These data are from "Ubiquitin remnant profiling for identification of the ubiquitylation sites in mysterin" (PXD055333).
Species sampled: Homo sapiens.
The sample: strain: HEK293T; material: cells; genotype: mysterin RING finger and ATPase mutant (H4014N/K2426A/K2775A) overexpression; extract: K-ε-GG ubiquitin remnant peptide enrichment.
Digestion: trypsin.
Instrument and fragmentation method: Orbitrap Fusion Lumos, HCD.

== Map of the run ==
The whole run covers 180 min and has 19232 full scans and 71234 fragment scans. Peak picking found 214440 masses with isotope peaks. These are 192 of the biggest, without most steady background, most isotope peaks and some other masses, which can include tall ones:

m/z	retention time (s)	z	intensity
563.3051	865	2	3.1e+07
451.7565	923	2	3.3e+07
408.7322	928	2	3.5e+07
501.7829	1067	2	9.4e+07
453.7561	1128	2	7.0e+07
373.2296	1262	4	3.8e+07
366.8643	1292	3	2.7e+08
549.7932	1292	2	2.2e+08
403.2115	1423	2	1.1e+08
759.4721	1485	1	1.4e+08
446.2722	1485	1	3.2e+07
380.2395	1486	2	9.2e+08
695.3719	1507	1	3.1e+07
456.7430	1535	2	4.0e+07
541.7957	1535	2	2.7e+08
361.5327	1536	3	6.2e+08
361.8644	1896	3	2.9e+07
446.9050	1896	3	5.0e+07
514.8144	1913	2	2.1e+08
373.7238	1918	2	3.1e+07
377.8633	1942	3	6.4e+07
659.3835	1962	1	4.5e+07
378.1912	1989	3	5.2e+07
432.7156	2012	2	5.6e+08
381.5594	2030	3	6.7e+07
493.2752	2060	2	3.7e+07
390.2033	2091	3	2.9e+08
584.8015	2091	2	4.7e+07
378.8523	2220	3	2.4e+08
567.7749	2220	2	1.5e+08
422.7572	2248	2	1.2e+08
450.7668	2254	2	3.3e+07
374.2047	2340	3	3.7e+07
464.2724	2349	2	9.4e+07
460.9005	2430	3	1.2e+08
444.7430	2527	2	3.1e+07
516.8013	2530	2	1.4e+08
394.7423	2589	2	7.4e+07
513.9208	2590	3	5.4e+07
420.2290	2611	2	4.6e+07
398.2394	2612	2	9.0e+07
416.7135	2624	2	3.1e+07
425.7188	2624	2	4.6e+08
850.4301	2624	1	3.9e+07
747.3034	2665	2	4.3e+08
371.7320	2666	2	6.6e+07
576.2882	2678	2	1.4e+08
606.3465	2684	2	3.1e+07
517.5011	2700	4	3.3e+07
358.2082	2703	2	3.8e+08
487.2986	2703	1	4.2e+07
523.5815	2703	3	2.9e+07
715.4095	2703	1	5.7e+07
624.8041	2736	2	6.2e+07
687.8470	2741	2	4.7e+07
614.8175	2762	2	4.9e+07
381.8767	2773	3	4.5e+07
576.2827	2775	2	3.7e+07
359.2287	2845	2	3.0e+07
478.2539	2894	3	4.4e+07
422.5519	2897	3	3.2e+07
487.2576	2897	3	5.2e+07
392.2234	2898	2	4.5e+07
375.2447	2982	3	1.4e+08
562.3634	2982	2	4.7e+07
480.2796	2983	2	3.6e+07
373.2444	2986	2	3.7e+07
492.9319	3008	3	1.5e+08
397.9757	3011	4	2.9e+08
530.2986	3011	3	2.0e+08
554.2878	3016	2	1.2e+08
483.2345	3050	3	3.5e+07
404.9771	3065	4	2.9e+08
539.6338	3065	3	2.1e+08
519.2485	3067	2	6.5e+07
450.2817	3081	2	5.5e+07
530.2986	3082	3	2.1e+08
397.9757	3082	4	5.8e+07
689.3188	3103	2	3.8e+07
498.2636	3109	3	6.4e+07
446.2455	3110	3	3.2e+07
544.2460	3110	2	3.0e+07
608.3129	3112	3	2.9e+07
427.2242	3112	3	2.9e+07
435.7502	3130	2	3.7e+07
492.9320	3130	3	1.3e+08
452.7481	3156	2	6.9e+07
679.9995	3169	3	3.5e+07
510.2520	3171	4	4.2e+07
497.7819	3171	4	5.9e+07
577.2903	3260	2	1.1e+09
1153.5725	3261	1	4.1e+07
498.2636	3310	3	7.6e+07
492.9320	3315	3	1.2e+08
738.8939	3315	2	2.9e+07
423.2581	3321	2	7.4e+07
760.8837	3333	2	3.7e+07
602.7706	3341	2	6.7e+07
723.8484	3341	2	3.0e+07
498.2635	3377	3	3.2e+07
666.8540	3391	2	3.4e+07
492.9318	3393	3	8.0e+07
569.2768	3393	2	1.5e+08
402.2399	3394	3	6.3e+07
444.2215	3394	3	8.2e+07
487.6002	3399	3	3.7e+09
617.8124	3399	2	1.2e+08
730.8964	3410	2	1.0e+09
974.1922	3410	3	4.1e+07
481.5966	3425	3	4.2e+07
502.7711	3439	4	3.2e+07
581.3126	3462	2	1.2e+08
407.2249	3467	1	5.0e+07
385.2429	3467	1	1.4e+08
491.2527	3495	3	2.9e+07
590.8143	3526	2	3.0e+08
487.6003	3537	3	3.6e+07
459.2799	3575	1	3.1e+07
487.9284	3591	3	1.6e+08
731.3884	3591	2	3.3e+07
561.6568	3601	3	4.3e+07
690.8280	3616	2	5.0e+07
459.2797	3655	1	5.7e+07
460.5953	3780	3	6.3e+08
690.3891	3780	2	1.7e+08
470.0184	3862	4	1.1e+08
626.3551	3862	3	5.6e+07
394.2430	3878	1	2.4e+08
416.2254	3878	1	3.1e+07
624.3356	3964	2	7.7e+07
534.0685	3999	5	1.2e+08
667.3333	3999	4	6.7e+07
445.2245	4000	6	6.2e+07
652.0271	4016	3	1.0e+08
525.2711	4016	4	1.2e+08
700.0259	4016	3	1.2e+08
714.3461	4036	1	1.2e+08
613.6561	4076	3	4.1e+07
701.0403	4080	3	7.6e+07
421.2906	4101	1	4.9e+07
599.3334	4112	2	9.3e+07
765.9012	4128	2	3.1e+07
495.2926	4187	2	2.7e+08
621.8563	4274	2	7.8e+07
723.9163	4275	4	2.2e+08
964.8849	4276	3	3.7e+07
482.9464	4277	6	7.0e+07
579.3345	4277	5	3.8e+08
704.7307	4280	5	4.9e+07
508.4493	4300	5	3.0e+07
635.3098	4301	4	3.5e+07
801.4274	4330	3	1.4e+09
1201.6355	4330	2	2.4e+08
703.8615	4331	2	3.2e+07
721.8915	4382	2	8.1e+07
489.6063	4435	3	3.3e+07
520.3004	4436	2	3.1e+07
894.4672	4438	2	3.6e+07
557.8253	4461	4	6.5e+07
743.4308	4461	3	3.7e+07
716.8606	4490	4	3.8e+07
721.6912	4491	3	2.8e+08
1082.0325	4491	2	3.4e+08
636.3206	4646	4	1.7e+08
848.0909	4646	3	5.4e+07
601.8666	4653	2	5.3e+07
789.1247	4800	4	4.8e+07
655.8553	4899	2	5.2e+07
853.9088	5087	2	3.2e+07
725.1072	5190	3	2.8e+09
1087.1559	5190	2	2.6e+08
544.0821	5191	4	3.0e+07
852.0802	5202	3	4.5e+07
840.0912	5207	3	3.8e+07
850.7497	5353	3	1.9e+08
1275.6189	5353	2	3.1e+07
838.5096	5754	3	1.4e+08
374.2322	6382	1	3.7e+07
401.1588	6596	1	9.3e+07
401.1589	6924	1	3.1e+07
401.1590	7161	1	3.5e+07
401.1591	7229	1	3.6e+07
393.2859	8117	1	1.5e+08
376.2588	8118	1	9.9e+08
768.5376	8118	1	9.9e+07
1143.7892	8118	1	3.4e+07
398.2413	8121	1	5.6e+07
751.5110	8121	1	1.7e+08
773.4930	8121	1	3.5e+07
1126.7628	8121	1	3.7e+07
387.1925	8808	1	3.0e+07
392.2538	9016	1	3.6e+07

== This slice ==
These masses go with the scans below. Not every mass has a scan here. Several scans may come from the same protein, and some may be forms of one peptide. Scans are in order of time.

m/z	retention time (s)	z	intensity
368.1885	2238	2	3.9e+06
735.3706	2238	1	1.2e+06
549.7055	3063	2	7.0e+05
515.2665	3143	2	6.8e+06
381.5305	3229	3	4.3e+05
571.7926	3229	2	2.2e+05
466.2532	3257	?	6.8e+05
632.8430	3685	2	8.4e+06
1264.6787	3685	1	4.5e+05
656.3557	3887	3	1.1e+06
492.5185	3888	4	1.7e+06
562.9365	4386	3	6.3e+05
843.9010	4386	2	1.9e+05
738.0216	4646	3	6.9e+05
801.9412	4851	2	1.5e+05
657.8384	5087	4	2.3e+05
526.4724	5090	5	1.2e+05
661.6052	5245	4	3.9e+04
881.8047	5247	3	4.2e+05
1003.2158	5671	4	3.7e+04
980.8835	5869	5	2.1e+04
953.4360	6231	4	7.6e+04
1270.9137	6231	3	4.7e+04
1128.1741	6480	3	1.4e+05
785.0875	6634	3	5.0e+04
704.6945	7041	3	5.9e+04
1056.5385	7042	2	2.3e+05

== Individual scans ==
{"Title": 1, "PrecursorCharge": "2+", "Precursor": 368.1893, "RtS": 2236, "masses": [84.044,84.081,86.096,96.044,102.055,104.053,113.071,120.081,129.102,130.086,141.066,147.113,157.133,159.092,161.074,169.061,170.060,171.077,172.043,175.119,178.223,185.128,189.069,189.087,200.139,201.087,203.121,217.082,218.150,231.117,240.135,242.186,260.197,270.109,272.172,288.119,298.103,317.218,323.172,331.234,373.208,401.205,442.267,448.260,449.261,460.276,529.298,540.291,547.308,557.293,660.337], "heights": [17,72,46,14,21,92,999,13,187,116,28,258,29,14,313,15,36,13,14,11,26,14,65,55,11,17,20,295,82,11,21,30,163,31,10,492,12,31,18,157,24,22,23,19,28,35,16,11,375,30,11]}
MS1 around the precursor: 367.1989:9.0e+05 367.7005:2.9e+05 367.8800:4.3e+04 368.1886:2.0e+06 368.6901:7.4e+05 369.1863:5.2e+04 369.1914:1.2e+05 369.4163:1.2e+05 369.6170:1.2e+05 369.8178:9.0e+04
Candidates, best first:
1. GMSEALK (secure, 99%)
Protein: Mth938 domain-containing protein (AAMDC, Q9H7C9)
Peak labels: imm E-18 = 84.044; imm K-17 = 84.081; imm L/I = 86.096; imm E = 102.055; imm M = 104.053; y1-18 = 129.102; y1-17 = 130.086; y1 = 147.113; a2 = 161.074; b2 = 189.069; y2-18 = 242.186; y2 = 260.197; internal-SEA-18 = 270.109; internal-SEA = 288.119; y3 = 331.234; internal-SEAL = 401.205; y4-18 = 442.267; y4 = 460.276; y5-18 = 529.298; y5 = 547.308; y6-18 = 660.337

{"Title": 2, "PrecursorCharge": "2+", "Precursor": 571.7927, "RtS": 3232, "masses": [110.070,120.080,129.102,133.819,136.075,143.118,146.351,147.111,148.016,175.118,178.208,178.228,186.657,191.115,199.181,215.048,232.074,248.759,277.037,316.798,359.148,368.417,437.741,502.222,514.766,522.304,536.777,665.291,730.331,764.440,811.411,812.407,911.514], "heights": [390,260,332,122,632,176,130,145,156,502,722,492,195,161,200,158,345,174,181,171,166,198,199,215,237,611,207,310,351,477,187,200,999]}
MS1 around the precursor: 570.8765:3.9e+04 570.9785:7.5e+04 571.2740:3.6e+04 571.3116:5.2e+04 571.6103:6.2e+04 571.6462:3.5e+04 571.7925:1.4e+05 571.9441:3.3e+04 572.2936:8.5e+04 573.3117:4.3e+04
Candidates, best first:
1. AC[Carbamidomethyl]FK[GG]SIFR (secure, 99%)
Protein: Adiponectin receptor protein 1 (ADIPOR1, Q96A54) (or a close relative)
Peak labels: imm F = 120.080; y1 = 175.118; b2 = 232.074; y4 = 522.304; y5 = 764.440; y6 = 911.514

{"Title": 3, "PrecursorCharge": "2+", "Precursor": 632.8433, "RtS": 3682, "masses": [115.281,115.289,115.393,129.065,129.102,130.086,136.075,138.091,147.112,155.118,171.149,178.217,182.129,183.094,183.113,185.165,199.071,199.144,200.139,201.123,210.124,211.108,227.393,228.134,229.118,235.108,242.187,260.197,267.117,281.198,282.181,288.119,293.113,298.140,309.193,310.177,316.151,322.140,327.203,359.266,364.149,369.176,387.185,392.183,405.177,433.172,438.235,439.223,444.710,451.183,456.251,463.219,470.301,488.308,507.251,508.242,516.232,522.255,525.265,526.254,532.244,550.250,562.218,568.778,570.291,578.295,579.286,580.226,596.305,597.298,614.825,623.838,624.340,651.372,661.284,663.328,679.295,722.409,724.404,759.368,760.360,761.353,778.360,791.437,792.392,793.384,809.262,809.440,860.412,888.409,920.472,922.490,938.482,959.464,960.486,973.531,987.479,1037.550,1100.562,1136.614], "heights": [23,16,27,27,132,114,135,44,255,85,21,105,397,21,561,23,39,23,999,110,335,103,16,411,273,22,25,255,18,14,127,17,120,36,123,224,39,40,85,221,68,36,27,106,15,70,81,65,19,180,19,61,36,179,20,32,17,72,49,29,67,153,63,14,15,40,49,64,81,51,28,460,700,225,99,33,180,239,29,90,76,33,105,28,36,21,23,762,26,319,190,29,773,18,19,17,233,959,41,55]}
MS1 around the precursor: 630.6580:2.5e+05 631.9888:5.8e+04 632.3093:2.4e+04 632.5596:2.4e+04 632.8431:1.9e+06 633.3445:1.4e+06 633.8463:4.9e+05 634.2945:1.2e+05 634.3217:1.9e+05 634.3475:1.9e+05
Candidates, best first:
1. QVVESAYEVIK (secure, 99%)
Protein: L-lactate dehydrogenase A chain (LDHA, P00338)
Peak labels: y1-18 = 129.102; y1-17 = 130.086; imm Y = 136.075; y1 = 147.112; internal-VV-28 = 171.149; internal-VV = 199.144; a2 = 200.139; internal-VE-28 = 201.123; b2-18 = 210.124; b2-17 = 211.108; b2 = 228.134; internal-VE = 229.118; internal-AY = 235.108; y2-18 = 242.187; y2 = 260.197; internal-ESA = 288.119; internal-YE = 293.113; internal-VES-18 = 298.140; b3-18 = 309.193; b3-17 = 310.177; internal-VES = 316.151; internal-SAY = 322.140; b3 = 327.203; y3 = 359.266; internal-AYE = 364.149; internal-VESA = 387.185; internal-YEV = 392.183; b4-18 = 438.235; b4-17 = 439.223; internal-ESAY = 451.183; internal-AYEV = 463.219; y4-18 = 470.301; y4 = 488.308; b5-18 = 525.265; b5-17 = 526.254; b6-18 = 596.305; p-18^2 = 623.838; p-18^2 M+1 = 624.340; y5 = 651.372; y6 = 722.409; b7-18 = 759.368; y7-18 = 791.437; y7 = 809.440; b8-18 = 888.409; y8-18 = 920.472; y8 = 938.482; b9-18 = 987.479; y9 = 1037.550; b10-18 = 1100.562; y10 = 1136.614

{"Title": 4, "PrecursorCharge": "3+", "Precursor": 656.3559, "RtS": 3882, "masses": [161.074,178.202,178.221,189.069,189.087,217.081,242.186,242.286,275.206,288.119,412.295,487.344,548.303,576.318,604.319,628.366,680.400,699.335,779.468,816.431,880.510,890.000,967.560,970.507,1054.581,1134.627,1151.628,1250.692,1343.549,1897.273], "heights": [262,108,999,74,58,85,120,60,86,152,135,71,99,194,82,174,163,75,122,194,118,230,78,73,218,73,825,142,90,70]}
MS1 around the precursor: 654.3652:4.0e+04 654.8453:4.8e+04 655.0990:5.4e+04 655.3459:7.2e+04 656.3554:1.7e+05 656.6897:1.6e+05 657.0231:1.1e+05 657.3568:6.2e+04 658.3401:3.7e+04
Candidates, best first:
1. GMSEALKVPSSTVEYLKK (secure, 99%)
Protein: Mth938 domain-containing protein (AAMDC, Q9H7C9)
Peak labels: a2 = 161.074; b2 = 189.069; internal-ST = 189.087; internal-SE = 217.081; internal-LK = 242.186; y2 = 275.206; internal-SEA = 288.119; internal-ALKV = 412.295; y10^2 = 576.318; y5 = 680.400; y6 = 779.468; b8 = 816.431; y7 = 880.510; y16^2 = 890.000; y8 = 967.560; y9 = 1054.581; y10 = 1151.628; y11 = 1250.692

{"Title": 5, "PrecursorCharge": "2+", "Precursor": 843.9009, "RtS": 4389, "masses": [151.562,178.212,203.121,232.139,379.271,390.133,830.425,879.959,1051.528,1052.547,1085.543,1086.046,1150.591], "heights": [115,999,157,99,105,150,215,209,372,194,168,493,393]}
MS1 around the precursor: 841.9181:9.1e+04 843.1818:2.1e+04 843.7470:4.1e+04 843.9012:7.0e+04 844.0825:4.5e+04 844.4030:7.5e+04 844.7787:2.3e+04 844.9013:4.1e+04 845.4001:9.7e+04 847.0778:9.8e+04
Candidates, best first:
1. MEEFVYK[GG]VWEGR (probable, 90%)
Protein: Adiponectin receptor protein 1 (ADIPOR1, Q96A54)
Peak labels: y2 = 232.139; b3 = 390.133; y7 = 1051.528; y8 = 1150.591

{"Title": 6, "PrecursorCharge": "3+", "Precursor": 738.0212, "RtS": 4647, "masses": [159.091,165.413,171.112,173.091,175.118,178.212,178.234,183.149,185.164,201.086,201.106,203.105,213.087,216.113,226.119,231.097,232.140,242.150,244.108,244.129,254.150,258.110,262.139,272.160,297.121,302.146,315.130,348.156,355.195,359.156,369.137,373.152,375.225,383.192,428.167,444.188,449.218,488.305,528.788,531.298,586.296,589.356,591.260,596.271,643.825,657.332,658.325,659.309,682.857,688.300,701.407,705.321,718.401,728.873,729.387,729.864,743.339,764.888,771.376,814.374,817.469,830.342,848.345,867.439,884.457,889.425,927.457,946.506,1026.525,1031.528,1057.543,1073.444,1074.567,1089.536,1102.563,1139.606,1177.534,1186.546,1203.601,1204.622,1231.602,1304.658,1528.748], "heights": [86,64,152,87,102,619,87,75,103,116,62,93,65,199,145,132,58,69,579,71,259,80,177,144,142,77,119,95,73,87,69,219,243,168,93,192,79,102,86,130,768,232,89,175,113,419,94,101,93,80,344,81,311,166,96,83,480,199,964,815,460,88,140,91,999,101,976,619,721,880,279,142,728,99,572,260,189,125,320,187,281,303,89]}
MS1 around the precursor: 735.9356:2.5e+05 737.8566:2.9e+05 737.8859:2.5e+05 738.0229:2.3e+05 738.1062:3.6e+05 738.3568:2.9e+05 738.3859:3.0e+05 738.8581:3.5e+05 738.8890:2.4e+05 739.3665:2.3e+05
Candidates, best first:
1. EANMK[GG]C[Carbamidomethyl]PQIVIAFYEER (secure, 99%)
Protein: Chromobox protein homolog 3 (CBX3, Q13185)
Peak labels: a2 = 173.091; y1 = 175.118; b2 = 201.086; b3-18 = 297.121; b3 = 315.130; b4-18 = 428.167; y4 = 596.271; y11^2 = 682.857; b5 = 688.300; y5 = 743.339; y6 = 814.374; b6-18 = 830.342; b6 = 848.345; y7 = 927.457; y8 = 1026.525; b8 = 1073.444; y9 = 1139.606; b9 = 1186.546
Probable second peptide in the scan: GLTEQEVETILDK (2+), giving b2 = 171.112; y2 = 262.139; b3 = 272.160; y3 = 375.225; y4 = 488.305; y5 = 589.356; y6 = 718.401; y7 = 817.469; y8 = 946.506; y9 = 1074.567; y11 = 1304.658

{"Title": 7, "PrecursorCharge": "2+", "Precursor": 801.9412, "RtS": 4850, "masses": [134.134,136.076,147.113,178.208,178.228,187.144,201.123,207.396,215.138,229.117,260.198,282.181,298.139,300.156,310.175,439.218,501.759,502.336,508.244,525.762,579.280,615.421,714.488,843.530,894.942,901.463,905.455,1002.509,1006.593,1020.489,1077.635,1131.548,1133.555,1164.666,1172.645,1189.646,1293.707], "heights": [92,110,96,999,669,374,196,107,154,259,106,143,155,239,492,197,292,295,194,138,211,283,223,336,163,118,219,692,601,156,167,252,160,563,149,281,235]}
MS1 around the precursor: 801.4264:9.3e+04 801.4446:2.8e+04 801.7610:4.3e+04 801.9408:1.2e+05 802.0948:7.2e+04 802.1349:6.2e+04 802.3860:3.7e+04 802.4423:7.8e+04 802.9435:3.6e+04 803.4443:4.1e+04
Candidates, best first:
1. [Gln->pyro-Glu]-QVVESAYEVIK[GG]LK (secure, 99%)
Protein: L-lactate dehydrogenase A chain (LDHA, P00338)
Peak labels: imm Y = 136.076; y1 = 147.113; internal-VE-28 = 201.123; internal-VE = 229.117; y2 = 260.198; a3 = 282.181; b3 = 310.175; b4 = 439.218; y3 = 502.336; b5-18 = 508.244; b6-18 = 579.280; y4 = 615.421; y5 = 714.488; y6 = 843.530; y7 = 1006.593; y8 = 1077.635; y9 = 1164.666; y10 = 1293.707

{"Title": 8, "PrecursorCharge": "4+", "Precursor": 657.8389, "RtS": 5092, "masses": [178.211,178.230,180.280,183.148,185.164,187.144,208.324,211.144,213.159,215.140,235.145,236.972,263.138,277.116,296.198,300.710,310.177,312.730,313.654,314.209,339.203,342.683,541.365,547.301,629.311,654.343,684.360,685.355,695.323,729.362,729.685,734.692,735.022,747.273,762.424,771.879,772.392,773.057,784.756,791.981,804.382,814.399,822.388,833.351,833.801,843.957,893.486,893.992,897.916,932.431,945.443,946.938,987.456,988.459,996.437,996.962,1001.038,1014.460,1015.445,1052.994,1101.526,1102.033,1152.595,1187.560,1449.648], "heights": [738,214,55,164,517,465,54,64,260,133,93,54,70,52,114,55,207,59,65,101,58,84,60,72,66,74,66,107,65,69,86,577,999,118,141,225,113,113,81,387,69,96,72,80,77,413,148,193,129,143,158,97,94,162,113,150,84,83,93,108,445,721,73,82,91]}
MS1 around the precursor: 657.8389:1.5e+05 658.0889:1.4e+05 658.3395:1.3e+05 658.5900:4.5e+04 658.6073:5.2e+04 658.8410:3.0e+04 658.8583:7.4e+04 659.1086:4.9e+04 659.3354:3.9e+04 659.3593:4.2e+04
Candidates, best first:
1. VLTLPLQAHHAMEK[GG]MEEFVYK (secure, 99%)
Protein: Adiponectin receptor protein 1 (ADIPOR1, Q96A54)
Peak labels: a2 = 185.164; b2 = 213.159; b3-18 = 296.198; y2 = 310.177; b3 = 314.209; internal-PLQ = 339.203; b10-17^2 = 547.301; internal-PLQAHH = 684.360; y5 = 685.355; y17^3 = 734.692; y17^3 M+1 = 735.022; y18^3 = 772.392; y6 = 814.399; y14^2 = 932.431; y7 = 945.443; y15-18^2 = 987.456; y16^2 = 1052.994; y17^2 = 1101.526; b18-17^2 = 1102.033; y8 = 1187.560

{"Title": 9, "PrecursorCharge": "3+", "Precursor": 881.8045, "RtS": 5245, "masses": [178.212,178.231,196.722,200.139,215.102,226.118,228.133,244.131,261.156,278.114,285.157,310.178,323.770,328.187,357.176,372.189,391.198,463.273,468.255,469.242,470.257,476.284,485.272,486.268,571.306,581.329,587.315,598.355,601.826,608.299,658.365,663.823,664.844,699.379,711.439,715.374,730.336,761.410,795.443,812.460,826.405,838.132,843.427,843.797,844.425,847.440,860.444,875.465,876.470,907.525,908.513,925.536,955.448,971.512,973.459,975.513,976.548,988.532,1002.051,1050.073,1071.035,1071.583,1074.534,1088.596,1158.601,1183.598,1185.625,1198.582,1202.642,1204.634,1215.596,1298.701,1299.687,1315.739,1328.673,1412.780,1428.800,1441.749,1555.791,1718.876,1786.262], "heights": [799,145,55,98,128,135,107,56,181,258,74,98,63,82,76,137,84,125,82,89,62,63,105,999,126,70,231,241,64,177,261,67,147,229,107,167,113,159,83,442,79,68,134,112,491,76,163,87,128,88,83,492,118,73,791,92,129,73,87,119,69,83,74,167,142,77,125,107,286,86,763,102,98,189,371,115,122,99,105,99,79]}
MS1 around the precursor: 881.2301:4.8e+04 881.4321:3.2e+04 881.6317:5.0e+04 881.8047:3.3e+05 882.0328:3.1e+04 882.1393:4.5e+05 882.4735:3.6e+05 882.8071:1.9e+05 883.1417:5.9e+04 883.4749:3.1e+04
Candidates, best first:
1. [Acetyl]-ATLKDQLIYNLLK[GG]EEQTPQNK (secure, 99%)
Protein: L-lactate dehydrogenase A chain (LDHA, P00338)
Peak labels: internal-NL-28 = 200.139; b2 = 215.102; internal-PQ = 226.118; internal-NL = 228.133; y2-17 = 244.131; y2 = 261.156; internal-YN = 278.114; y5-18^2 = 285.157; b3-18 = 310.178; b3 = 328.187; internal-DQL = 357.176; y3-17 = 372.189; internal-IYN = 391.198; b8^2 = 463.273; y4-18 = 468.255; y4-17 = 469.242; internal-LK[GG]E = 485.272; y4 = 486.268; b5 = 571.306; y5 = 587.315; internal-LLK[GG]E = 598.355; b10^2 = 601.826; y9^2 = 608.299; b11^2 = 658.365; y10^2 = 664.844; b6 = 699.379; y6 = 715.374; b7 = 812.460; y7-18 = 826.405; y7 = 844.425; b8-18 = 907.525; b8-17 = 908.513; b8 = 925.536; y8-18 = 955.448; y8 = 973.459; b9-17 = 1071.583; b9 = 1088.596; y18^2 = 1158.601; b19-17^2 = 1183.598; b10-17 = 1185.625; y9-17 = 1198.582; b10 = 1202.642; y9 = 1215.596; b11-17 = 1298.701; b11 = 1315.739; y10 = 1328.673; b12 = 1428.800; y11 = 1441.749; y12 = 1555.791; y13 = 1718.876

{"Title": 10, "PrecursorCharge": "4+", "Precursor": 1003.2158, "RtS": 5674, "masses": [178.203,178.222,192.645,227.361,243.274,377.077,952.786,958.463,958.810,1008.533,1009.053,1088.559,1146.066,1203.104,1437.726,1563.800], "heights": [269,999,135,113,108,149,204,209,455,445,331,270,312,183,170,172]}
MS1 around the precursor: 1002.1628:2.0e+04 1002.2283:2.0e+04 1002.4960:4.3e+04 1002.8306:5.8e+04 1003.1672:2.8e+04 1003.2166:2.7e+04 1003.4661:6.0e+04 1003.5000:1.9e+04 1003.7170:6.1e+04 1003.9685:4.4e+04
Candidates, best first:
1. GFTDADNTWEPEENLDC[Carbamidomethyl]PELIEAFLNSQKAGK[GG]EK (outside chance, 30%)
2. GFTDADNTWEPEENLDC[Carbamidomethyl]PELIEAFLNSQK[GG]AGKEK (outside chance, 25%)
Protein: Chromobox protein homolog 3 (CBX3, Q13185), if the peptide is right
Peak labels for the first candidate: y24^3 = 958.463; y17^2 = 1008.533; y19^2 = 1146.066; y13 = 1563.800

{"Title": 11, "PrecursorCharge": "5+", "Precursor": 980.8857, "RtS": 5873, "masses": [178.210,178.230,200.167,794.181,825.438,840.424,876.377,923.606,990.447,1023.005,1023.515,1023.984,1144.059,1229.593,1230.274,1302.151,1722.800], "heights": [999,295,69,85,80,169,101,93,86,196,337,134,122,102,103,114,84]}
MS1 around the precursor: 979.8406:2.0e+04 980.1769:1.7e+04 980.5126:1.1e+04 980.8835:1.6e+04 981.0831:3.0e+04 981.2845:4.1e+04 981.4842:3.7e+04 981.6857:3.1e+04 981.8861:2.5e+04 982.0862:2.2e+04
Candidates, best first: no reliable match

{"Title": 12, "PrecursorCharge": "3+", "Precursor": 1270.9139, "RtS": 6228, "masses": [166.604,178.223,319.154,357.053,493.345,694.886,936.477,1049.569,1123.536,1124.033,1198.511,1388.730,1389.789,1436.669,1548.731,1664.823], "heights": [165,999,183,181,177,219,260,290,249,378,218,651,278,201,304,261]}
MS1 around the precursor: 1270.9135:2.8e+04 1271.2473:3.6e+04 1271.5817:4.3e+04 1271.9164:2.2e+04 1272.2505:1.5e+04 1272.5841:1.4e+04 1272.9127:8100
Candidates, best first:
1. WK[GG]GFTDADNTWEPEENLDC[Carbamidomethyl]PELIEAFLNSQK (uncertain, 60%)
Protein: Chromobox protein homolog 3 (CBX3, Q13185), if the peptide is right
Peak labels: y12^2 = 694.886; y8 = 936.477; y9 = 1049.569; y19^2 = 1123.536; y19^2 M+1 = 1124.033; y12 = 1388.730

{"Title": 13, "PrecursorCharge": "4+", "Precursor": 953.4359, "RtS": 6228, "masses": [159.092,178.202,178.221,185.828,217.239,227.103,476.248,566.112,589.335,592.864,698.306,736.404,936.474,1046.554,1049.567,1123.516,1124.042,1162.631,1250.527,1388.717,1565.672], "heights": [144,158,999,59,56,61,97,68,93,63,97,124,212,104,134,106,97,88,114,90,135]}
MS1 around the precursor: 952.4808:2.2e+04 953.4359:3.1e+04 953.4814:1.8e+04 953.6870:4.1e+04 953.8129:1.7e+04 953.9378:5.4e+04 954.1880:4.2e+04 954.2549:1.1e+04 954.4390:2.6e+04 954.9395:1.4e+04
Candidates, best first:
1. WK[GG]GFTDADNTWEPEENLDC[Carbamidomethyl]PELIEAFLNSQK (probable, 90%)
Protein: Chromobox protein homolog 3 (CBX3, Q13185)
Peak labels: imm W = 159.092; internal-EP = 227.103; y4 = 476.248; y5 = 589.335; y6 = 736.404; y8 = 936.474; y9 = 1049.567; y19^2 = 1123.516; y10 = 1162.631; b10 = 1250.527; y12 = 1388.717; b12 = 1565.672

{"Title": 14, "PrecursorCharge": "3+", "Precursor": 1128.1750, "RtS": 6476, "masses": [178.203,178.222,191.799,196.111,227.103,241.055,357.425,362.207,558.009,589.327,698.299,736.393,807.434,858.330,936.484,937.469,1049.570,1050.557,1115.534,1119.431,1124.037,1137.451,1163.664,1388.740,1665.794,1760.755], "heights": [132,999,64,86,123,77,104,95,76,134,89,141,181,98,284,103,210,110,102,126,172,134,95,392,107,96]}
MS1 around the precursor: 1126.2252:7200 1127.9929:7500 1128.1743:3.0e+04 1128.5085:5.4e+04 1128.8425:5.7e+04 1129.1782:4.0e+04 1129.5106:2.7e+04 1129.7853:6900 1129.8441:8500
Relative to scan 13, the neutral mass is about 428.21 Da lighter. Recurring here: scan 13's y5, y6, y8, y9 and y12. Moved by the same mass: scan 13's b12 to 1137.451 (b10 here).
Candidates, best first:
1. GFTDADNTWEPEENLDC[Carbamidomethyl]PELIEAFLNSQK (probable, 90%)
Protein: Chromobox protein homolog 3 (CBX3, Q13185)
Peak labels: internal-EP = 227.103; y3 = 362.207; y5 = 589.327; internal-PEENLD = 698.299; y6 = 736.393; y7 = 807.434; y8 = 936.484; y16-17^2 = 937.469; y9 = 1049.570; b10-18 = 1119.431; b10 = 1137.451; y12 = 1388.740

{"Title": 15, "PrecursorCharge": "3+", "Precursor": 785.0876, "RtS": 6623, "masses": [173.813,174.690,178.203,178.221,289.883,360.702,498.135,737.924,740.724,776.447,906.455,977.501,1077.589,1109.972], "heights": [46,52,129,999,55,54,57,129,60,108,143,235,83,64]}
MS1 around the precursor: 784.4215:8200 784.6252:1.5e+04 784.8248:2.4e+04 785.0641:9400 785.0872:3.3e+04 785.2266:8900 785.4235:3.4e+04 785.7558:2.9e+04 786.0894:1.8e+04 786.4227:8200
Candidates, best first:
1. LKGYTSWAIGLSVADLAESIMK (uncertain, 60%)
Protein: L-lactate dehydrogenase A chain (LDHA, P00338), if the peptide is right
Peak labels: y8 = 906.455; y9 = 977.501; b10 = 1077.589

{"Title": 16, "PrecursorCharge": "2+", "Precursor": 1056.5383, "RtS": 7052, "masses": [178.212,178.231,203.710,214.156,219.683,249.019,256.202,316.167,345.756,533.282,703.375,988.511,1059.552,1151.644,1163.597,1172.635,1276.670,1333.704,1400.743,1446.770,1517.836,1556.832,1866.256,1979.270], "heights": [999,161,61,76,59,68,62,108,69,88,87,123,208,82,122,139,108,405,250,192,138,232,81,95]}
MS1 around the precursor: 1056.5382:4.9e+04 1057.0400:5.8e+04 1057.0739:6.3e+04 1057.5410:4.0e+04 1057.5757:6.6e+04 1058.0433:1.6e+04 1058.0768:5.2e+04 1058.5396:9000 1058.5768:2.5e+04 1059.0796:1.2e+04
Candidates, best first:
1. GYTSWAIGLSVADLAESIMK (probable, 90%)
Protein: L-lactate dehydrogenase A chain (LDHA, P00338)
Peak labels: y10-17 = 1059.552; y11 = 1163.597; y12 = 1276.670; y13 = 1333.704; y14 = 1446.770; y15 = 1517.836

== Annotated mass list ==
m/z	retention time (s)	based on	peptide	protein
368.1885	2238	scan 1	GMSEALK	AAMDC
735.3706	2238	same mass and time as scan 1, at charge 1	GMSEALK	AAMDC
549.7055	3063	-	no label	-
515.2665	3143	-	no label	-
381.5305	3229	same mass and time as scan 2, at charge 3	AC[Carbamidomethyl]FK[GG]SIFR	ADIPOR1 (or a close relative)
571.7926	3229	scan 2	AC[Carbamidomethyl]FK[GG]SIFR	ADIPOR1 (or a close relative)
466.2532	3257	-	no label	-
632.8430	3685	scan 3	QVVESAYEVIK	LDHA
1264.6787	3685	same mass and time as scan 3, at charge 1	QVVESAYEVIK	LDHA
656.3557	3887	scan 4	GMSEALKVPSSTVEYLKK	AAMDC
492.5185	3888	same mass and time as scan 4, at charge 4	GMSEALKVPSSTVEYLKK	AAMDC
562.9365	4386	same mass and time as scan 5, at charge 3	MEEFVYK[GG]VWEGR	ADIPOR1
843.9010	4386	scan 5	MEEFVYK[GG]VWEGR	ADIPOR1
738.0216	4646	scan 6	EANMK[GG]C[Carbamidomethyl]PQIVIAFYEER	CBX3
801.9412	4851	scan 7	[Gln->pyro-Glu]-QVVESAYEVIK[GG]LK	LDHA
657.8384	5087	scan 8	VLTLPLQAHHAMEK[GG]MEEFVYK	ADIPOR1
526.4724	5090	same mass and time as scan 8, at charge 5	VLTLPLQAHHAMEK[GG]MEEFVYK	ADIPOR1
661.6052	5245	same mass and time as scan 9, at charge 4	[Acetyl]-ATLKDQLIYNLLK[GG]EEQTPQNK	LDHA
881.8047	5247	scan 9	[Acetyl]-ATLKDQLIYNLLK[GG]EEQTPQNK	LDHA
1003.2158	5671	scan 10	GFTDADNTWEPEENLDC[Carbamidomethyl]PELIEAFLNSQKAGK[GG]EK (only a guess)	CBX3, if the peptide is right
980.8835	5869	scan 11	no label	-
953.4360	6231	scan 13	WK[GG]GFTDADNTWEPEENLDC[Carbamidomethyl]PELIEAFLNSQK	CBX3
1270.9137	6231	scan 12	WK[GG]GFTDADNTWEPEENLDC[Carbamidomethyl]PELIEAFLNSQK (uncertain)	CBX3, if the peptide is right
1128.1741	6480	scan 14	GFTDADNTWEPEENLDC[Carbamidomethyl]PELIEAFLNSQK	CBX3
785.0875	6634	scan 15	LKGYTSWAIGLSVADLAESIMK (uncertain)	LDHA, if the peptide is right
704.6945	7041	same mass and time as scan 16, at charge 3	GYTSWAIGLSVADLAESIMK	LDHA
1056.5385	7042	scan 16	GYTSWAIGLSVADLAESIMK	LDHA

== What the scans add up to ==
- Scans 1 and 4: 2 peptides of Mth938 domain-containing protein (AAMDC, Q9H7C9). These scans cover residues 70-87 of its 122 residues.
- Scans 2, 5 and 8: 3 peptides of Adiponectin receptor protein 1 (ADIPOR1, Q96A54). These scans cover residues 66-91 and 123-130 of its 375 residues. 1 of the peptides could also come from a close relative.
- Scans 3, 7, 9 and 16: 4 peptides of L-lactate dehydrogenase A chain (LDHA, P00338). These scans cover residues 2-22 and 233-265 of its 332 residues. Scan 15 may belong here too.
- Scans 6, 13 and 14: 3 peptides of Chromobox protein homolog 3 (CBX3, Q13185). These scans cover residues 51-81 and 155-171 of its 183 residues. Scans 10 and 12 may belong here too.